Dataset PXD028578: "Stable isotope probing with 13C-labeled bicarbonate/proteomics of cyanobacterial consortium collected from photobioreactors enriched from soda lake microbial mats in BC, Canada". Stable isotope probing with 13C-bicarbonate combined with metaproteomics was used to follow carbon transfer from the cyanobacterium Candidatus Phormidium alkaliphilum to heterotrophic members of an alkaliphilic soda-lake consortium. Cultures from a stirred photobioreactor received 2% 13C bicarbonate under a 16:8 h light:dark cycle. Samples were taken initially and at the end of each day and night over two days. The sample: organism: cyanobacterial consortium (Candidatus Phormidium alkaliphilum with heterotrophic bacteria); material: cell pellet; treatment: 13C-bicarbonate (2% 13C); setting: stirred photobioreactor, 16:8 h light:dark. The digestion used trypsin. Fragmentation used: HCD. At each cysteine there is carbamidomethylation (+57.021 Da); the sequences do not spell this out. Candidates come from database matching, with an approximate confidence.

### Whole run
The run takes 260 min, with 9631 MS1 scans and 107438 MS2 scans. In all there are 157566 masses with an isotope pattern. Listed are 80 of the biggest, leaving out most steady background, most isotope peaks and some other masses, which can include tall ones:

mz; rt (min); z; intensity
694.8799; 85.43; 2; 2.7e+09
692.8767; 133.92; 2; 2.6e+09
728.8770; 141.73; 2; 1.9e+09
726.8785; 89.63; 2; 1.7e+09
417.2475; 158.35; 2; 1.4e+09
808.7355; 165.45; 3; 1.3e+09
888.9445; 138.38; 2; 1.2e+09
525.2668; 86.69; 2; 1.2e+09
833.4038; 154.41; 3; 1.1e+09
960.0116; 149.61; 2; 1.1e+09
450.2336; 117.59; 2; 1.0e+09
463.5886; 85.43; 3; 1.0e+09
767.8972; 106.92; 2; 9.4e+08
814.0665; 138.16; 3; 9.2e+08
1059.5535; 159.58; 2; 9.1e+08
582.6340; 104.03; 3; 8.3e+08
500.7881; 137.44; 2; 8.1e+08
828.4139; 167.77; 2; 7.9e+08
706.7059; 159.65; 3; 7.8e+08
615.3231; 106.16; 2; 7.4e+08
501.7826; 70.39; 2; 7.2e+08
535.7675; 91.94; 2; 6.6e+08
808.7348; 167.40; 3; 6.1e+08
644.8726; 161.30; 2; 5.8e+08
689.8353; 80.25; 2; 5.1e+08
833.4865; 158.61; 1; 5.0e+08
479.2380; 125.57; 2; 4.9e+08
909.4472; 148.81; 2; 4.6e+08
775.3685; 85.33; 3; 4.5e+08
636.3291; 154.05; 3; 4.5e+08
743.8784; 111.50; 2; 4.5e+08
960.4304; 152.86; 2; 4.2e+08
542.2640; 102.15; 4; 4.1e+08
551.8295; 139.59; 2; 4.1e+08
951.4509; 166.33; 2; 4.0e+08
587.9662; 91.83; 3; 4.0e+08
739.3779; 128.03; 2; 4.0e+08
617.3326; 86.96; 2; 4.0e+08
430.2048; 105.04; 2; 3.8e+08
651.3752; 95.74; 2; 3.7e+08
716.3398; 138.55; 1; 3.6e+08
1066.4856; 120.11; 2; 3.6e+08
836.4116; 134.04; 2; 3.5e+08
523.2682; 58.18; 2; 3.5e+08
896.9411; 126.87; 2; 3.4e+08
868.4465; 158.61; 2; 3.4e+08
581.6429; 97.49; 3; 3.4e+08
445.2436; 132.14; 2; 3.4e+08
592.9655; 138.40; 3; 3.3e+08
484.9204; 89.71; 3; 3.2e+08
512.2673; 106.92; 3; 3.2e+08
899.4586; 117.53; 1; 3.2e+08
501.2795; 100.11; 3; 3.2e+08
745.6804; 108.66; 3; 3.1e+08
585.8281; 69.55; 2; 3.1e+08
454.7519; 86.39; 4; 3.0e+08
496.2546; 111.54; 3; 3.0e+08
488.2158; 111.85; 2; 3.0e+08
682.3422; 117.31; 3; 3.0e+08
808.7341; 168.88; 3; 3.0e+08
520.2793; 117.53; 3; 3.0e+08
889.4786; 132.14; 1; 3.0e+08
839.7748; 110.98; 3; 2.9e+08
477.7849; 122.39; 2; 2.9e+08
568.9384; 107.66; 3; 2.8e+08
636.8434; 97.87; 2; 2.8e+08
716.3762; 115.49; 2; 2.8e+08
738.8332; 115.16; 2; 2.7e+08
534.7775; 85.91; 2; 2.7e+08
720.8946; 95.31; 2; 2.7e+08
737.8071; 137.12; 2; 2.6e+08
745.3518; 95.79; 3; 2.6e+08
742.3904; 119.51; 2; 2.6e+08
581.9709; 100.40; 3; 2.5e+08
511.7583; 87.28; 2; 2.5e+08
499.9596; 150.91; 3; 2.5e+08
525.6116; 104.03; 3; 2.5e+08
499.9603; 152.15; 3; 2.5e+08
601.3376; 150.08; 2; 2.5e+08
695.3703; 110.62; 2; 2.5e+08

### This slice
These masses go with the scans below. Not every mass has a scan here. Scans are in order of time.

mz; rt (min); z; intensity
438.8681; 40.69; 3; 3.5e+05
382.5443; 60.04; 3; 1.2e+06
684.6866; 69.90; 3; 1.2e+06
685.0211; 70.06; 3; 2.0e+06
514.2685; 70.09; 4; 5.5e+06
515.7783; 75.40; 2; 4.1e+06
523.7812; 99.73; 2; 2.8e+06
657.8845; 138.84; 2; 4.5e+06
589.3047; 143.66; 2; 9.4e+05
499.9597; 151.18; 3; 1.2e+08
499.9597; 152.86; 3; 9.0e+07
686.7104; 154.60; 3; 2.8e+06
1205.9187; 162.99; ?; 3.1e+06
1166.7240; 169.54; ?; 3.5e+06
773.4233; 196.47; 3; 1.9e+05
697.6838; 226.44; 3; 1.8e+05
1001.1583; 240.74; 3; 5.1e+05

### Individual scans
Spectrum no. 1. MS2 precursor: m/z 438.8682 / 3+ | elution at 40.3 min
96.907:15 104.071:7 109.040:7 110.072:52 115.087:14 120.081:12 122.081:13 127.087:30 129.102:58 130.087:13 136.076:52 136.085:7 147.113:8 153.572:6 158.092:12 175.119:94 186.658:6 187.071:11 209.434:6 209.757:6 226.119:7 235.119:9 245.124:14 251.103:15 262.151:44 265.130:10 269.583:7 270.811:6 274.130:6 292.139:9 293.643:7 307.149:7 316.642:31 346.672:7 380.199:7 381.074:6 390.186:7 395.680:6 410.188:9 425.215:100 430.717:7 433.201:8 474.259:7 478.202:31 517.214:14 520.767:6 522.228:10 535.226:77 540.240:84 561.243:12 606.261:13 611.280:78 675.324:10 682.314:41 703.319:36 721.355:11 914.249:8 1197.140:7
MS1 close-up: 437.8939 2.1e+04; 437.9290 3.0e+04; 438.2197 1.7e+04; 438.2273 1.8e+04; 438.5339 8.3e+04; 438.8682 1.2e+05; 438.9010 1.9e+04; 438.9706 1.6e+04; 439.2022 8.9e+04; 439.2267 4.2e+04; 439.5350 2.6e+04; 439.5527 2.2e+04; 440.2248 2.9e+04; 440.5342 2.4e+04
Fragment ions:
110.072  imm(H)
127.087  a_2
136.076  imm(Y)
158.092  y_1-NH3
175.119  y_1
187.071  internal-AD
226.119  internal-GPA
235.119  internal-PH
245.124  y_2-NH3
251.103  internal-YS
262.151  y_2
274.130  b_3-H2O
292.139  b_3
316.642  b_7 2+
390.186  y_7 2+
410.188  y_8-NH3 2+
425.215  y_3
478.202  b_5
517.214  b_6-H2O
522.228  y_4-H2O
535.226  b_6
540.240  y_4
561.243  b_12-H2O 2+
611.280  y_5
675.324  a_8
682.314  y_6
703.319  b_8
Potential peptides: {"GPHADGPAADYSR with an M+1 precursor": "99%"}

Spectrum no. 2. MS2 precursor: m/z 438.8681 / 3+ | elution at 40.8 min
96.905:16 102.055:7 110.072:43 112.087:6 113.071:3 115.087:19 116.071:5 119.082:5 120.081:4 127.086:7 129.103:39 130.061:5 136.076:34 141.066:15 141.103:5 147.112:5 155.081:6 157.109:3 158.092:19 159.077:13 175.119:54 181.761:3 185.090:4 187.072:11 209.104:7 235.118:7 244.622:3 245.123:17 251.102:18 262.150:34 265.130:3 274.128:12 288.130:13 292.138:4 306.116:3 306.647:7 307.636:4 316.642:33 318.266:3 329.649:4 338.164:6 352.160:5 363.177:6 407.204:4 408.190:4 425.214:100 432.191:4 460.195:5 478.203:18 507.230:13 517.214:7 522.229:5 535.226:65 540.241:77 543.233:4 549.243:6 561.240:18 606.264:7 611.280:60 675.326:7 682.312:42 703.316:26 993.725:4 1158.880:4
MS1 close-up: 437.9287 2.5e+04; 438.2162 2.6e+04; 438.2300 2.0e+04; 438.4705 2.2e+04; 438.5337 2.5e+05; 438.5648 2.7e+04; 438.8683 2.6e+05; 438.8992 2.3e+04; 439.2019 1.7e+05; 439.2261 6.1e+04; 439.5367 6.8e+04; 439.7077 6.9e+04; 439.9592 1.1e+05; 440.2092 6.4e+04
Fragment ions:
110.072  imm(H)
112.087  imm(R-NH3)
127.086  a_2
136.076  imm(Y)
155.081  b_2
157.109  y_1-H2O
158.092  y_1-NH3
159.077  internal-AD-CO
175.119  y_1
187.072  internal-AD
209.104  internal-HA
235.118  internal-PH
245.123  y_2-NH3
251.102  internal-YS
262.150  y_2
274.128  b_3-H2O
292.138  b_3
307.636  b_7-H2O 2+
316.642  b_7 2+
352.160  b_8 2+
363.177  b_4
407.204  y_3-H2O
408.190  y_3-NH3
425.214  y_3
460.195  b_5-H2O
478.203  b_5
507.230  a_6
517.214  b_6-H2O
522.229  y_4-H2O
535.226  b_6
540.241  y_4
561.240  b_12-H2O 2+
611.280  y_5
682.312  y_6
703.316  b_8
Potential peptides: {"GPHADGPAADYSR with an M+1 precursor": "99%"}

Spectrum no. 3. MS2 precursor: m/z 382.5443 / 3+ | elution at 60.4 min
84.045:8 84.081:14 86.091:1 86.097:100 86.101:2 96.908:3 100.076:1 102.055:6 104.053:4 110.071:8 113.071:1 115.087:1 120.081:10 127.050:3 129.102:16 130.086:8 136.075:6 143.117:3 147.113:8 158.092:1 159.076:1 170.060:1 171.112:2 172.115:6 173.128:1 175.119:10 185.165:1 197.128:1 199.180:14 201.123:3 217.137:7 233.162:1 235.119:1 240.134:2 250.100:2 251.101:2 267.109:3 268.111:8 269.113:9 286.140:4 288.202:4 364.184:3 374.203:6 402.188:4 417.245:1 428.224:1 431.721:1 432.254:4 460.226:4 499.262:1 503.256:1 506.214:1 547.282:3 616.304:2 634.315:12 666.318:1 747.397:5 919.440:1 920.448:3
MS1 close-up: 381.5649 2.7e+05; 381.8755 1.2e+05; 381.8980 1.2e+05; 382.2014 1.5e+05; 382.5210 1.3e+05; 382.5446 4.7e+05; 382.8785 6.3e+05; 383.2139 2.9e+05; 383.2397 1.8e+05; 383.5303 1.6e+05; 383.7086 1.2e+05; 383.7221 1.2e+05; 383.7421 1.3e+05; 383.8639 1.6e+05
Fragment ions:
84.045  imm(E-H2O)
84.081  imm(K-NH3)
86.097  imm(L/I)
102.055  imm(E)
129.102  y_1-H2O
130.086  y_1-NH3
143.117  internal-IG-CO
147.113  y_1
171.112  internal-IG
173.128  internal-LS-CO
199.180  a_2
201.123  internal-LS
286.140  internal-IGD
374.203  y_6 2+
431.721  y_7 2+
432.254  y_3
460.226  y_8 2+
547.282  y_4
616.304  y_5-H2O
634.315  y_5
747.397  y_6
919.440  y_8
Potential peptides: {"IIGDLSDREK": "99%"}

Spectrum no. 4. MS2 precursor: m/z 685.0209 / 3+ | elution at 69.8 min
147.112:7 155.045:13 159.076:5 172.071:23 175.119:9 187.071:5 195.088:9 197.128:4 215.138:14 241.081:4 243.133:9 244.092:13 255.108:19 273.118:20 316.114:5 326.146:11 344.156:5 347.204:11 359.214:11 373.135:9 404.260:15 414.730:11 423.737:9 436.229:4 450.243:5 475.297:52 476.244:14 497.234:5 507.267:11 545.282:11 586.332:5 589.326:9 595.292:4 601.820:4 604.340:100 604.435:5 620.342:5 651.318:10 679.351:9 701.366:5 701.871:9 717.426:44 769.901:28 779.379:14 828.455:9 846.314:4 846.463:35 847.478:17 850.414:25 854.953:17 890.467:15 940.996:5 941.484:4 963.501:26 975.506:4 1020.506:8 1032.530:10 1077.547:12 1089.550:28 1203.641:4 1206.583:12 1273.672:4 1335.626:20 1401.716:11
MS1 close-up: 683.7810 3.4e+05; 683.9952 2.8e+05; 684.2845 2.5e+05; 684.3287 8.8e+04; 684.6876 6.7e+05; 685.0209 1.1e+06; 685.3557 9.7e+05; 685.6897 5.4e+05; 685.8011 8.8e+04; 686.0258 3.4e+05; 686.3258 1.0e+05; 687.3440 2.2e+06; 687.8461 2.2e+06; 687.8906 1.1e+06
Fragment ions:
147.112  y_1
159.076  internal-GE-CO
187.071  internal-GE
195.088  internal-HG
215.138  internal-EI-CO
243.133  internal-EI
244.092  internal-GGE
316.114  internal-GEE
344.156  internal-NTAG
359.214  y_6 2+
373.135  internal-GGEE
404.260  y_3
414.730  y_7-H2O 2+
423.737  y_7 2+
475.297  y_4
497.234  b_6-NH3
545.282  y_10 2+
586.332  y_5-H2O
601.820  y_11 2+
604.340  y_5
651.318  b_7
701.366  y_14 2+
701.871  y_14 2+ iso1
717.426  y_6
769.901  y_15 2+
779.379  b_9
828.455  y_7-H2O
846.463  y_7
850.414  b_10
963.501  b_11
975.506  y_8
1032.530  y_9
1077.547  b_13
1089.550  y_10
1206.583  b_14
1273.672  y_12
1335.626  b_15
1401.716  y_14
Potential peptides: {"ANTAGVHGAALGGEEIEATRK with an M+1 precursor": "75%", "ANTGAVHGAALGGEEIEATRK with an M+1 precursor": "25%"}
The order of two neighbouring residues is in doubt.

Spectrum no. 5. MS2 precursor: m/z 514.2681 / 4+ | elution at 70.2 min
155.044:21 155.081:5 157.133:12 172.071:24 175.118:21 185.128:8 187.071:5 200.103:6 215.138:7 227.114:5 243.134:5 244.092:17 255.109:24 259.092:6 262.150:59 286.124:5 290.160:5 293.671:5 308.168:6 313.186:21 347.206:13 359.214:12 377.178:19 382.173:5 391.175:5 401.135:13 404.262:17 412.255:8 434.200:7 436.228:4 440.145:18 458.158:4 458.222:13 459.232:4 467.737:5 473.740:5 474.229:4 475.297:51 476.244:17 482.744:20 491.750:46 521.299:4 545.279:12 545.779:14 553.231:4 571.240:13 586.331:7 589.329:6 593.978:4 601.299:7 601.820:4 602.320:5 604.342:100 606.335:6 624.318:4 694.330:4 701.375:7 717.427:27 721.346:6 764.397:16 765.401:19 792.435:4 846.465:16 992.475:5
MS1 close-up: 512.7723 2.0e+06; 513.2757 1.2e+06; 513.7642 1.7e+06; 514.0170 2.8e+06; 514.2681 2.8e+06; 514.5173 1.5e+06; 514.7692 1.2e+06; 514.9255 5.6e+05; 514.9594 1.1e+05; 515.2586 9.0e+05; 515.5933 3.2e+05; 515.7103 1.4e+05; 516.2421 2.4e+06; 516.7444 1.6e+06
Fragment ions:
200.103  internal-GAA
244.092  internal-GGE
293.671  y_5-H2O 2+
313.186  internal-GAAL
359.214  y_6 2+
404.262  y_3
473.740  b_11-NH3 2+
475.297  y_4
545.279  y_10 2+
545.779  y_10 2+ iso1
586.331  y_5-H2O
601.820  y_11 2+
602.320  y_11 2+ iso1
604.342  y_5
701.375  y_14 2+
717.427  y_6
846.465  y_7
Potential peptides: {"ANTAGVHGAALGGEEIEATRK with an M+2 precursor": "50%", "AN[Deamidated]TAGVHGAALGGEEIEATRK with an M+1 precursor": "40%"}
The extra dalton could be deamidation or an isotope peak.

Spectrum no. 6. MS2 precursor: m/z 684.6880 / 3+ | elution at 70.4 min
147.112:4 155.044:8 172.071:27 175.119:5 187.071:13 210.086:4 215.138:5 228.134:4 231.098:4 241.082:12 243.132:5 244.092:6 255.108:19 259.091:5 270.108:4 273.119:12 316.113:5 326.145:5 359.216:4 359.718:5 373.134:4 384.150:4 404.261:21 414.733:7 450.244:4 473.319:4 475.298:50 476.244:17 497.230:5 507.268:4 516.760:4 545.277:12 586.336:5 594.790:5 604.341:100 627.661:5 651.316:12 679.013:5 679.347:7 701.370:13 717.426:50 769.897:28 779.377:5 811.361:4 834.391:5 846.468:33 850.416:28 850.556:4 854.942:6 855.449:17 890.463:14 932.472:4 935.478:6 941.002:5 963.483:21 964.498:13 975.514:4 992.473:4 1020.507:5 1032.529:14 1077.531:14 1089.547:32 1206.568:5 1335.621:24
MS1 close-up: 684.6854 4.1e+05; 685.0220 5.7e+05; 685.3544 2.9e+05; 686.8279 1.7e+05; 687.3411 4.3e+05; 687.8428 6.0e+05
Fragment ions:
147.112  y_1
187.071  internal-GE
215.138  internal-EI-CO
228.134  internal-AGV
231.098  internal-EE-CO
241.082  internal-EE-H2O
243.132  internal-EI
244.092  internal-GGE
259.091  internal-EE
270.108  b_3-NH3
316.113  internal-GEE
359.216  y_6 2+
373.134  internal-GGEE
404.261  y_3
414.733  y_7-H2O 2+
475.298  y_4
497.230  b_6-NH3
516.760  y_9 2+
545.277  y_10 2+
586.336  y_5-H2O
594.790  b_14-H2O 2+
604.341  y_5
651.316  b_7
679.013  precursor-NH3 3+
679.347  precursor-NH3 3+ iso1
701.370  y_14 2+
717.426  y_6
769.897  y_15 2+
779.377  b_9
846.468  y_7
850.416  b_10
963.483  b_11
975.514  y_8
1020.507  b_12
1032.529  y_9
1077.531  b_13
1089.547  y_10
1206.568  b_14
1335.621  b_15
Potential peptides: {"ANTAGVHGAALGGEEIEATRK": "98%"}

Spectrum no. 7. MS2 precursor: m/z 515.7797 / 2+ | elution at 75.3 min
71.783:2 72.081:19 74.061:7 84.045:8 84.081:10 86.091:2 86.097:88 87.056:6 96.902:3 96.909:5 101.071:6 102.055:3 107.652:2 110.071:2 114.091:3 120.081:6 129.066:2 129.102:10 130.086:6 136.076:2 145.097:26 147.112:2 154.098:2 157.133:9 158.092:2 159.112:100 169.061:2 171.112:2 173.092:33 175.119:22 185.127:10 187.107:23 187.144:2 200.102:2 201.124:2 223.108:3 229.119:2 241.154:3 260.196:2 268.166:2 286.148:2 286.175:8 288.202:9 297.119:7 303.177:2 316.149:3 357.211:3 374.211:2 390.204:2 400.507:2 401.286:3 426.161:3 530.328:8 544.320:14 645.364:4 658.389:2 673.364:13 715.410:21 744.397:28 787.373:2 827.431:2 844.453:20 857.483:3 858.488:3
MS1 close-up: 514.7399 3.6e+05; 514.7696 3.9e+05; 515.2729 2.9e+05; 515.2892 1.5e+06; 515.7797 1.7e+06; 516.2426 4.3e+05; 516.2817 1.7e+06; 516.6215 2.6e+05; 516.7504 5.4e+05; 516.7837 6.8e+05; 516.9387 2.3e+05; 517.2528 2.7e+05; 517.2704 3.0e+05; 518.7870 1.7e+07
Fragment ions:
72.081  imm(V)
84.045  imm(E-H2O)
86.097  imm(L/I)
101.071  imm(Q)
102.055  imm(E)
158.092  y_1-NH3
159.112  a_2
175.119  y_1
187.107  b_2
201.124  internal-VE-CO
229.119  internal-VE
288.202  y_2
316.149  b_3
401.286  y_3
530.328  y_4
658.389  y_5
715.410  y_6
827.431  y_7-NH3
844.453  y_7
Potential peptides: {"SVEGQELIR": "99%"}

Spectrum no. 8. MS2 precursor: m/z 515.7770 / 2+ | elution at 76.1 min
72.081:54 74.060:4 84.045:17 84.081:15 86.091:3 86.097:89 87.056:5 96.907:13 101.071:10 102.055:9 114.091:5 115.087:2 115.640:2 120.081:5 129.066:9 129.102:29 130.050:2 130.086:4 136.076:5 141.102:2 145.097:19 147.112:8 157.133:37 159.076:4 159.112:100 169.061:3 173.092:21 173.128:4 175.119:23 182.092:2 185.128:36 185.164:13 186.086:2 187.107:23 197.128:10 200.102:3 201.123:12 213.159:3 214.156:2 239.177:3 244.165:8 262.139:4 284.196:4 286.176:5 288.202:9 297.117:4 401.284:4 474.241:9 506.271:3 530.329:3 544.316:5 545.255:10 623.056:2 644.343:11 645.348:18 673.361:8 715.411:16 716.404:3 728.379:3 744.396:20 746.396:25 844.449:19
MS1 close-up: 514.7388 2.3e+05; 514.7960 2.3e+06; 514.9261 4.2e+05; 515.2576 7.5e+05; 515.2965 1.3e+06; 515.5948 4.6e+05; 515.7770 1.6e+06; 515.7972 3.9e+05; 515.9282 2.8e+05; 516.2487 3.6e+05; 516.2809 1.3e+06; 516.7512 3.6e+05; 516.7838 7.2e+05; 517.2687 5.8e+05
Same precursor as scan 7. Shared peaks include that scan's b_2, y_1, y_2, y_3, y_4, y_6 and y_7.
Fragment ions:
72.081  imm(V)
84.045  imm(E-H2O)
86.097  imm(L/I)
101.071  imm(Q)
102.055  imm(E)
159.112  a_2
175.119  y_1
186.086  internal-GQ
187.107  b_2
288.202  y_2
401.284  y_3
530.329  y_4
715.411  y_6
844.449  y_7
Potential peptides: {"SVEGQELIR": "90%"}

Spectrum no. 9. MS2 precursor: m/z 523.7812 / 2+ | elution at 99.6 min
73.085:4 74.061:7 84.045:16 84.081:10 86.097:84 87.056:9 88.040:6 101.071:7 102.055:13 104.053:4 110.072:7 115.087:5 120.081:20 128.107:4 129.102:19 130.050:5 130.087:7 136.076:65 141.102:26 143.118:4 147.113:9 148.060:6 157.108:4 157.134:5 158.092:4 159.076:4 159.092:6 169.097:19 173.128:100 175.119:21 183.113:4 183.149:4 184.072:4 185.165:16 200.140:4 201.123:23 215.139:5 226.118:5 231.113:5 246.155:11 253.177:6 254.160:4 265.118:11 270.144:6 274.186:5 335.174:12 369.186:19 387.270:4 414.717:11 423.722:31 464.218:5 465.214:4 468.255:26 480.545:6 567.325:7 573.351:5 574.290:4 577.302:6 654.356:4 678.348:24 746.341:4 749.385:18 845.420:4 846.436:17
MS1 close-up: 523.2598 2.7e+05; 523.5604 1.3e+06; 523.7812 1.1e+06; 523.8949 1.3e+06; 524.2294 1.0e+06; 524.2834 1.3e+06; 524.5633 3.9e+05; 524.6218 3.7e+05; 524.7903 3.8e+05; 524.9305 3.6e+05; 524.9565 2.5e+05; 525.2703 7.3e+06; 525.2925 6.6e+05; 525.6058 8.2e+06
Fragment ions:
74.061  imm(T)
84.045  imm(E-H2O)
84.081  imm(K-NH3)
86.097  imm(L/I)
102.055  imm(E)
104.053  imm(M)
129.102  y_1-H2O
130.087  y_1-NH3
141.102  internal-PA-CO
147.113  y_1
169.097  internal-PA
173.128  a_2
183.113  b_2-H2O
201.123  b_2
215.139  internal-TL
270.144  internal-PAT
335.174  y_3
414.717  y_8-H2O 2+
423.722  y_8 2+
464.218  y_4
577.302  y_5
678.348  y_6
749.385  y_7
846.436  y_8
Potential peptides: {"SIPATLEGMK": "99%"}

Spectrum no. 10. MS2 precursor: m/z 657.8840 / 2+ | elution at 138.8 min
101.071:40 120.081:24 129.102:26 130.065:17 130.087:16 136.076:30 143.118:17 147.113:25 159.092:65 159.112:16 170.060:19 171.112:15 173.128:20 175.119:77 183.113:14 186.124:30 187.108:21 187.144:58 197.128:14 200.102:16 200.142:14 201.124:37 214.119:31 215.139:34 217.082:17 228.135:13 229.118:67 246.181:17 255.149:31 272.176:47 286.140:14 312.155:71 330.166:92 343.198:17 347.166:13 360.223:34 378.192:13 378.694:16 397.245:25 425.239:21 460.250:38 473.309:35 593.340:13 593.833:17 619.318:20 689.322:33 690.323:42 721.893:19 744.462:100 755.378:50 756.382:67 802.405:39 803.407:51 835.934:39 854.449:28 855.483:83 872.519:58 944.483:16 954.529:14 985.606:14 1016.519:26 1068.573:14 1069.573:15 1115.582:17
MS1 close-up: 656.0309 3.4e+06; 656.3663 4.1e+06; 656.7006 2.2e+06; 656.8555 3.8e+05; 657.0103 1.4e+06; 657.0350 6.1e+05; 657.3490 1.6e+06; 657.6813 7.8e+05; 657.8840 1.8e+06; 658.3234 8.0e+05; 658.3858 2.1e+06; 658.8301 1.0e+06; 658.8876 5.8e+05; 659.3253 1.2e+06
Fragment ions:
101.071  imm(Q)
129.102  y_1-H2O
130.087  y_1-NH3
147.113  y_1
201.124  a_2
229.118  b_2
246.181  y_2
312.155  b_3-H2O
330.166  b_3
343.198  y_3-NH3
360.223  y_3
425.239  b_4-H2O
473.309  y_4
744.462  y_7
872.519  y_8
985.606  y_9
Potential peptides: {"LDTLQGTILNVK": "99%"}
Probably mixed in: LRGNAQDVVNVINDIGDR, 3+, precursor 656.68. Ions: y_1 175.119, y_3 347.166, y_4 460.250, y_6 689.322, b_7 755.378, y_7 802.405, b_8 854.449

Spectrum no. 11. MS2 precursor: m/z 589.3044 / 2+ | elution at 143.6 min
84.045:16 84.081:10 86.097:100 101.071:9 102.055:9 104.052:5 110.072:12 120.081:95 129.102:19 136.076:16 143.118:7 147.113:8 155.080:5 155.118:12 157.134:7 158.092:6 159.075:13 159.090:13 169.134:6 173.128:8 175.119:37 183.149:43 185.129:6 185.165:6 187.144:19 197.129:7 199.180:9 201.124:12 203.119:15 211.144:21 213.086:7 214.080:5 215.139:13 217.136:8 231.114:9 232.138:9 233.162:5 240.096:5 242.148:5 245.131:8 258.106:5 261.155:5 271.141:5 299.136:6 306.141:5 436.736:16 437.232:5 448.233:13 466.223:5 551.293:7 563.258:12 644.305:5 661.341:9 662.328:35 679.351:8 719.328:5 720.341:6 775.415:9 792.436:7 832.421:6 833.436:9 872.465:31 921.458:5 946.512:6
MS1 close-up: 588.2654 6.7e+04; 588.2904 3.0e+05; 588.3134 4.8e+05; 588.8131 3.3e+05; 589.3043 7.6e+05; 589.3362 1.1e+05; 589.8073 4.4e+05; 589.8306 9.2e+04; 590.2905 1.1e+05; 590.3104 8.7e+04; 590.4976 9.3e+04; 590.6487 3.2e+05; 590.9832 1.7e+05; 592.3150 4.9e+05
Fragment ions:
86.097  imm(L/I)
104.052  imm(M)
120.081  imm(F)
158.092  y_1-NH3
159.075  b_2
175.119  y_1
183.149  internal-PI-CO
211.144  internal-PI
258.106  internal-DAA
306.141  b_3
436.736  y_8 2+
448.233  y_4
563.258  y_5
662.328  y_6
775.415  y_7
872.465  b_9
Potential peptides: {"TGFPIVDAAMR": "99%"}

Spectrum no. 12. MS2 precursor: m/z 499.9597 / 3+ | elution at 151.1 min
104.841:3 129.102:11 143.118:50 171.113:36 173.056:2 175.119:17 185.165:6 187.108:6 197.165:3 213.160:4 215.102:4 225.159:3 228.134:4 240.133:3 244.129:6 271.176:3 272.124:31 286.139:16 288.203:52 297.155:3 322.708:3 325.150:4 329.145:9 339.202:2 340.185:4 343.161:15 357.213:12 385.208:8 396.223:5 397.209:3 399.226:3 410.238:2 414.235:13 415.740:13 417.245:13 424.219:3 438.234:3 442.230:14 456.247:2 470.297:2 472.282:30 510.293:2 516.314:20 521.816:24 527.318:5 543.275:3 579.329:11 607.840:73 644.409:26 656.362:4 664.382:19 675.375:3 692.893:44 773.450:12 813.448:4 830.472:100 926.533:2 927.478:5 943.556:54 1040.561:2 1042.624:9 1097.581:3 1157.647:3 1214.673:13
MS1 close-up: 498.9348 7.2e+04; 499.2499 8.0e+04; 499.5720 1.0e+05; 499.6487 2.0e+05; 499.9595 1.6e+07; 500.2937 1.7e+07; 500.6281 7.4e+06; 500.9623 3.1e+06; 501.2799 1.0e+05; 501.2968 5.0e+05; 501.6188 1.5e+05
Fragment ions:
175.119  y_1
228.134  b_2
271.176  y_2-NH3
288.203  y_2
410.238  b_4-H2O
510.293  b_5-NH3
527.318  b_5
579.329  y_10 2+
656.362  b_6
692.893  y_12 2+
1040.561  b_9
1157.647  y_10
Potential peptides: {"LNLSVEQKQAVLR": "60%"}

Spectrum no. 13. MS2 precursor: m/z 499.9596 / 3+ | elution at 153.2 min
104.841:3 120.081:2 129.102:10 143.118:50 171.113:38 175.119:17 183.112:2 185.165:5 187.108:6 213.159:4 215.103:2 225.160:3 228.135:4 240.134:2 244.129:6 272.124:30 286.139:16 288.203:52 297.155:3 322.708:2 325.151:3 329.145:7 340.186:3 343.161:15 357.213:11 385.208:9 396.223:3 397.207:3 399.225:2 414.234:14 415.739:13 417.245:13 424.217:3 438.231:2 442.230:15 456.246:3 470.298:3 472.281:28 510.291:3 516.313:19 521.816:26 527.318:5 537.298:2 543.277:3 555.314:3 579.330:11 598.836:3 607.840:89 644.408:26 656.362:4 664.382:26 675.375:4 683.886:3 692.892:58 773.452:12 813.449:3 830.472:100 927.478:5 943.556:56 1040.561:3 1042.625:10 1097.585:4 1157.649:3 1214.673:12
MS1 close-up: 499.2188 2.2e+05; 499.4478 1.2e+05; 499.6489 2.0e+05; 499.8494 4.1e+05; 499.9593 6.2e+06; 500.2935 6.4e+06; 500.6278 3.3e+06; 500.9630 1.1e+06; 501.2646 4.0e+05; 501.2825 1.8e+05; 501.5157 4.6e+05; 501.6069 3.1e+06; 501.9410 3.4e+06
Fragment ions:
175.119  y_1
228.135  b_2
288.203  y_2
510.291  b_5-NH3
527.318  b_5
579.330  y_10 2+
656.362  b_6
683.886  y_12-H2O 2+
692.892  y_12 2+
1040.561  b_9
1157.649  y_10
Potential peptides: {"LNLSVEQKQAVLR": "40%"}

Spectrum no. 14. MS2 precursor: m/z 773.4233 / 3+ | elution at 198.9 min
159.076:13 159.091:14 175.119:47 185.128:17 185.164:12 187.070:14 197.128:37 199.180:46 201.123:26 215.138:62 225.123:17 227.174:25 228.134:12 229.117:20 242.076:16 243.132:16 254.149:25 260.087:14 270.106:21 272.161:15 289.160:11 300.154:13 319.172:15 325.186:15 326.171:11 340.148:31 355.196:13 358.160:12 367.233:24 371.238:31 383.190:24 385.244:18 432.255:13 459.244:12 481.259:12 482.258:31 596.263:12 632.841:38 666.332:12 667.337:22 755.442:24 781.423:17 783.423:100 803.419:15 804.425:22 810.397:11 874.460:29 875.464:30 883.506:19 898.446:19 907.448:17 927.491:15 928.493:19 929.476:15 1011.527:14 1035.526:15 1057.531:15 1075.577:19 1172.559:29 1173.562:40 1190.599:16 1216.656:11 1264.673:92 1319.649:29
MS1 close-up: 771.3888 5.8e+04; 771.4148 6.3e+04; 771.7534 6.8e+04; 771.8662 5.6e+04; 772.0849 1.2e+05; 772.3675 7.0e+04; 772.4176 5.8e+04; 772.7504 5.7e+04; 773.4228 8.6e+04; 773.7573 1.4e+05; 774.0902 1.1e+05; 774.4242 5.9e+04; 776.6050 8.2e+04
Fragment ions:
175.119  y_1
215.138  a_2
225.123  b_2-H2O
243.132  b_2
254.149  internal-PGV
272.161  internal-GLT
300.154  internal-IDA
325.186  internal-PQV
326.171  internal-IDP
340.148  b_3-H2O
358.160  b_3
367.233  internal-LPGV
385.244  internal-GLTL
459.244  y_3
482.258  internal-PGVID
596.263  b_6-H2O
632.841  y_11 2+
783.423  y_6
810.397  b_8-H2O
898.446  y_7
1011.527  y_8
1264.673  y_11
Potential peptides: {"EIDAQGLTLLPGVIDPQVHFR": "90%"}

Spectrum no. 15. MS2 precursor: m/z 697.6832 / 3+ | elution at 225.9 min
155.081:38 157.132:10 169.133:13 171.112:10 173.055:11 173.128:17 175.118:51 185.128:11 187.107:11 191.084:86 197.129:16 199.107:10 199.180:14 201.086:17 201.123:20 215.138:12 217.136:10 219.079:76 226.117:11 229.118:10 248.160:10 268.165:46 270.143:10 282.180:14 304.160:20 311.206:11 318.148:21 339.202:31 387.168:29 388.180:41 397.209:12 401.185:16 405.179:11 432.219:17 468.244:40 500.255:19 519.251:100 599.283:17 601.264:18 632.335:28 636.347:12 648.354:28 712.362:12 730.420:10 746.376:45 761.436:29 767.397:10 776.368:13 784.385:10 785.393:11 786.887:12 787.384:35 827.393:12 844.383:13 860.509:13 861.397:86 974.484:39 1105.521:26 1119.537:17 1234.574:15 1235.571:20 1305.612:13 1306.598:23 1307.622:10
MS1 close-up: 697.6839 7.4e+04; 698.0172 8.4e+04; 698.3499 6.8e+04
Fragment ions:
155.081  internal-PG
157.132  internal-LA-CO
171.112  internal-GL
173.128  internal-SL-CO
175.118  y_1
185.128  internal-LA
187.107  internal-VS
191.084  a_2
201.086  internal-AE
201.123  internal-SL
219.079  b_2
229.118  internal-ID
268.165  internal-LPG
304.160  y_2
318.148  b_3
339.202  internal-PGLA
387.168  b_4-H2O
405.179  b_4
432.219  y_3
468.244  internal-PGLAE
500.255  b_5-H2O
519.251  y_4
599.283  internal-PGLAEM
632.335  y_5
746.376  y_6
786.887  y_14 2+
787.384  y_14 2+ iso1
844.383  y_7-NH3
861.397  y_7
974.484  y_8
1105.521  y_9
1234.574  y_10
1235.571  y_10 iso1
1305.612  y_11
Potential peptides: {"SMVSLPGLAEMIDNISQER with an M+1 precursor": "99%"}

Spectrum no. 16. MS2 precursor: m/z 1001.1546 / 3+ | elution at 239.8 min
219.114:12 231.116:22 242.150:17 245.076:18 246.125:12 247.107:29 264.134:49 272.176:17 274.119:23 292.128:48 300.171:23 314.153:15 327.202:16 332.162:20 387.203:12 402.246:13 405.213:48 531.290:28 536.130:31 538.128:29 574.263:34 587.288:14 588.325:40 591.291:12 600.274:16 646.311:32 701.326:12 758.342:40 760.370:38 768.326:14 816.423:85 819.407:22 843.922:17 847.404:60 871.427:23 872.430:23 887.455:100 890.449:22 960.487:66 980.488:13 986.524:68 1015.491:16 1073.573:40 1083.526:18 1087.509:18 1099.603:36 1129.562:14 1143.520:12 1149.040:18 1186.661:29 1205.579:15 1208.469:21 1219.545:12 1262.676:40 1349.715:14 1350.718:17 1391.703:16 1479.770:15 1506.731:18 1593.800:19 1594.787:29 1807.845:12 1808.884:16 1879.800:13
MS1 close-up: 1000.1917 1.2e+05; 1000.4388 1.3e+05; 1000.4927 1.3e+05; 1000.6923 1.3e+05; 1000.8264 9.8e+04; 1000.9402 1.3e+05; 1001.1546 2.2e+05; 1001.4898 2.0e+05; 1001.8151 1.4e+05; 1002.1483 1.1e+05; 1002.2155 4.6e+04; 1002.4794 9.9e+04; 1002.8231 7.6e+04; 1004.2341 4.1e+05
Fragment ions:
264.134  a_2
274.119  b_2-H2O
292.128  b_2
387.203  b_3-H2O
405.213  b_3
574.263  b_4-NH3
588.325  y_4
591.291  b_4
760.370  y_6
847.404  y_7
960.487  y_8
1073.573  y_9
1186.661  y_10
1349.715  y_11
1350.718  y_11 iso1
1593.800  y_13
Potential peptides: {"QYIWLMN[Deamidated]ELDVDEYLILSGDHLYR with an M+2 precursor": "80%", "QYIWLMNELDVDEYLILSGDHLYR with an M+3 precursor": "10%"}
The extra dalton could be deamidation or an isotope peak.

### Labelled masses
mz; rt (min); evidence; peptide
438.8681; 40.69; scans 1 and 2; GPHADGPAADYSR with an M+1 precursor
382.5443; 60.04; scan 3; IIGDLSDREK
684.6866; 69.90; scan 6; ANTAGVHGAALGGEEIEATRK
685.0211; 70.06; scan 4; ANTAGVHGAALGGEEIEATRK with an M+1 precursor (uncertain)
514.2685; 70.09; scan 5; ANTAGVHGAALGGEEIEATRK with an M+2 precursor (uncertain)
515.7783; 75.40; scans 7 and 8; SVEGQELIR
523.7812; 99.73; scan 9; SIPATLEGMK
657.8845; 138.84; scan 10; LDTLQGTILNVK
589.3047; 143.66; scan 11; TGFPIVDAAMR
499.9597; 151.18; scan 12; LNLSVEQKQAVLR (uncertain)
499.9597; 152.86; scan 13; LNLSVEQKQAVLR (only a guess)
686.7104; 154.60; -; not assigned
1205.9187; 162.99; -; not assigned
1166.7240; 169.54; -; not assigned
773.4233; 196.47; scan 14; EIDAQGLTLLPGVIDPQVHFR
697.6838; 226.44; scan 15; SMVSLPGLAEMIDNISQER with an M+1 precursor
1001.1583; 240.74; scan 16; QYIWLMN[Deamidated]ELDVDEYLILSGDHLYR with an M+2 precursor (uncertain)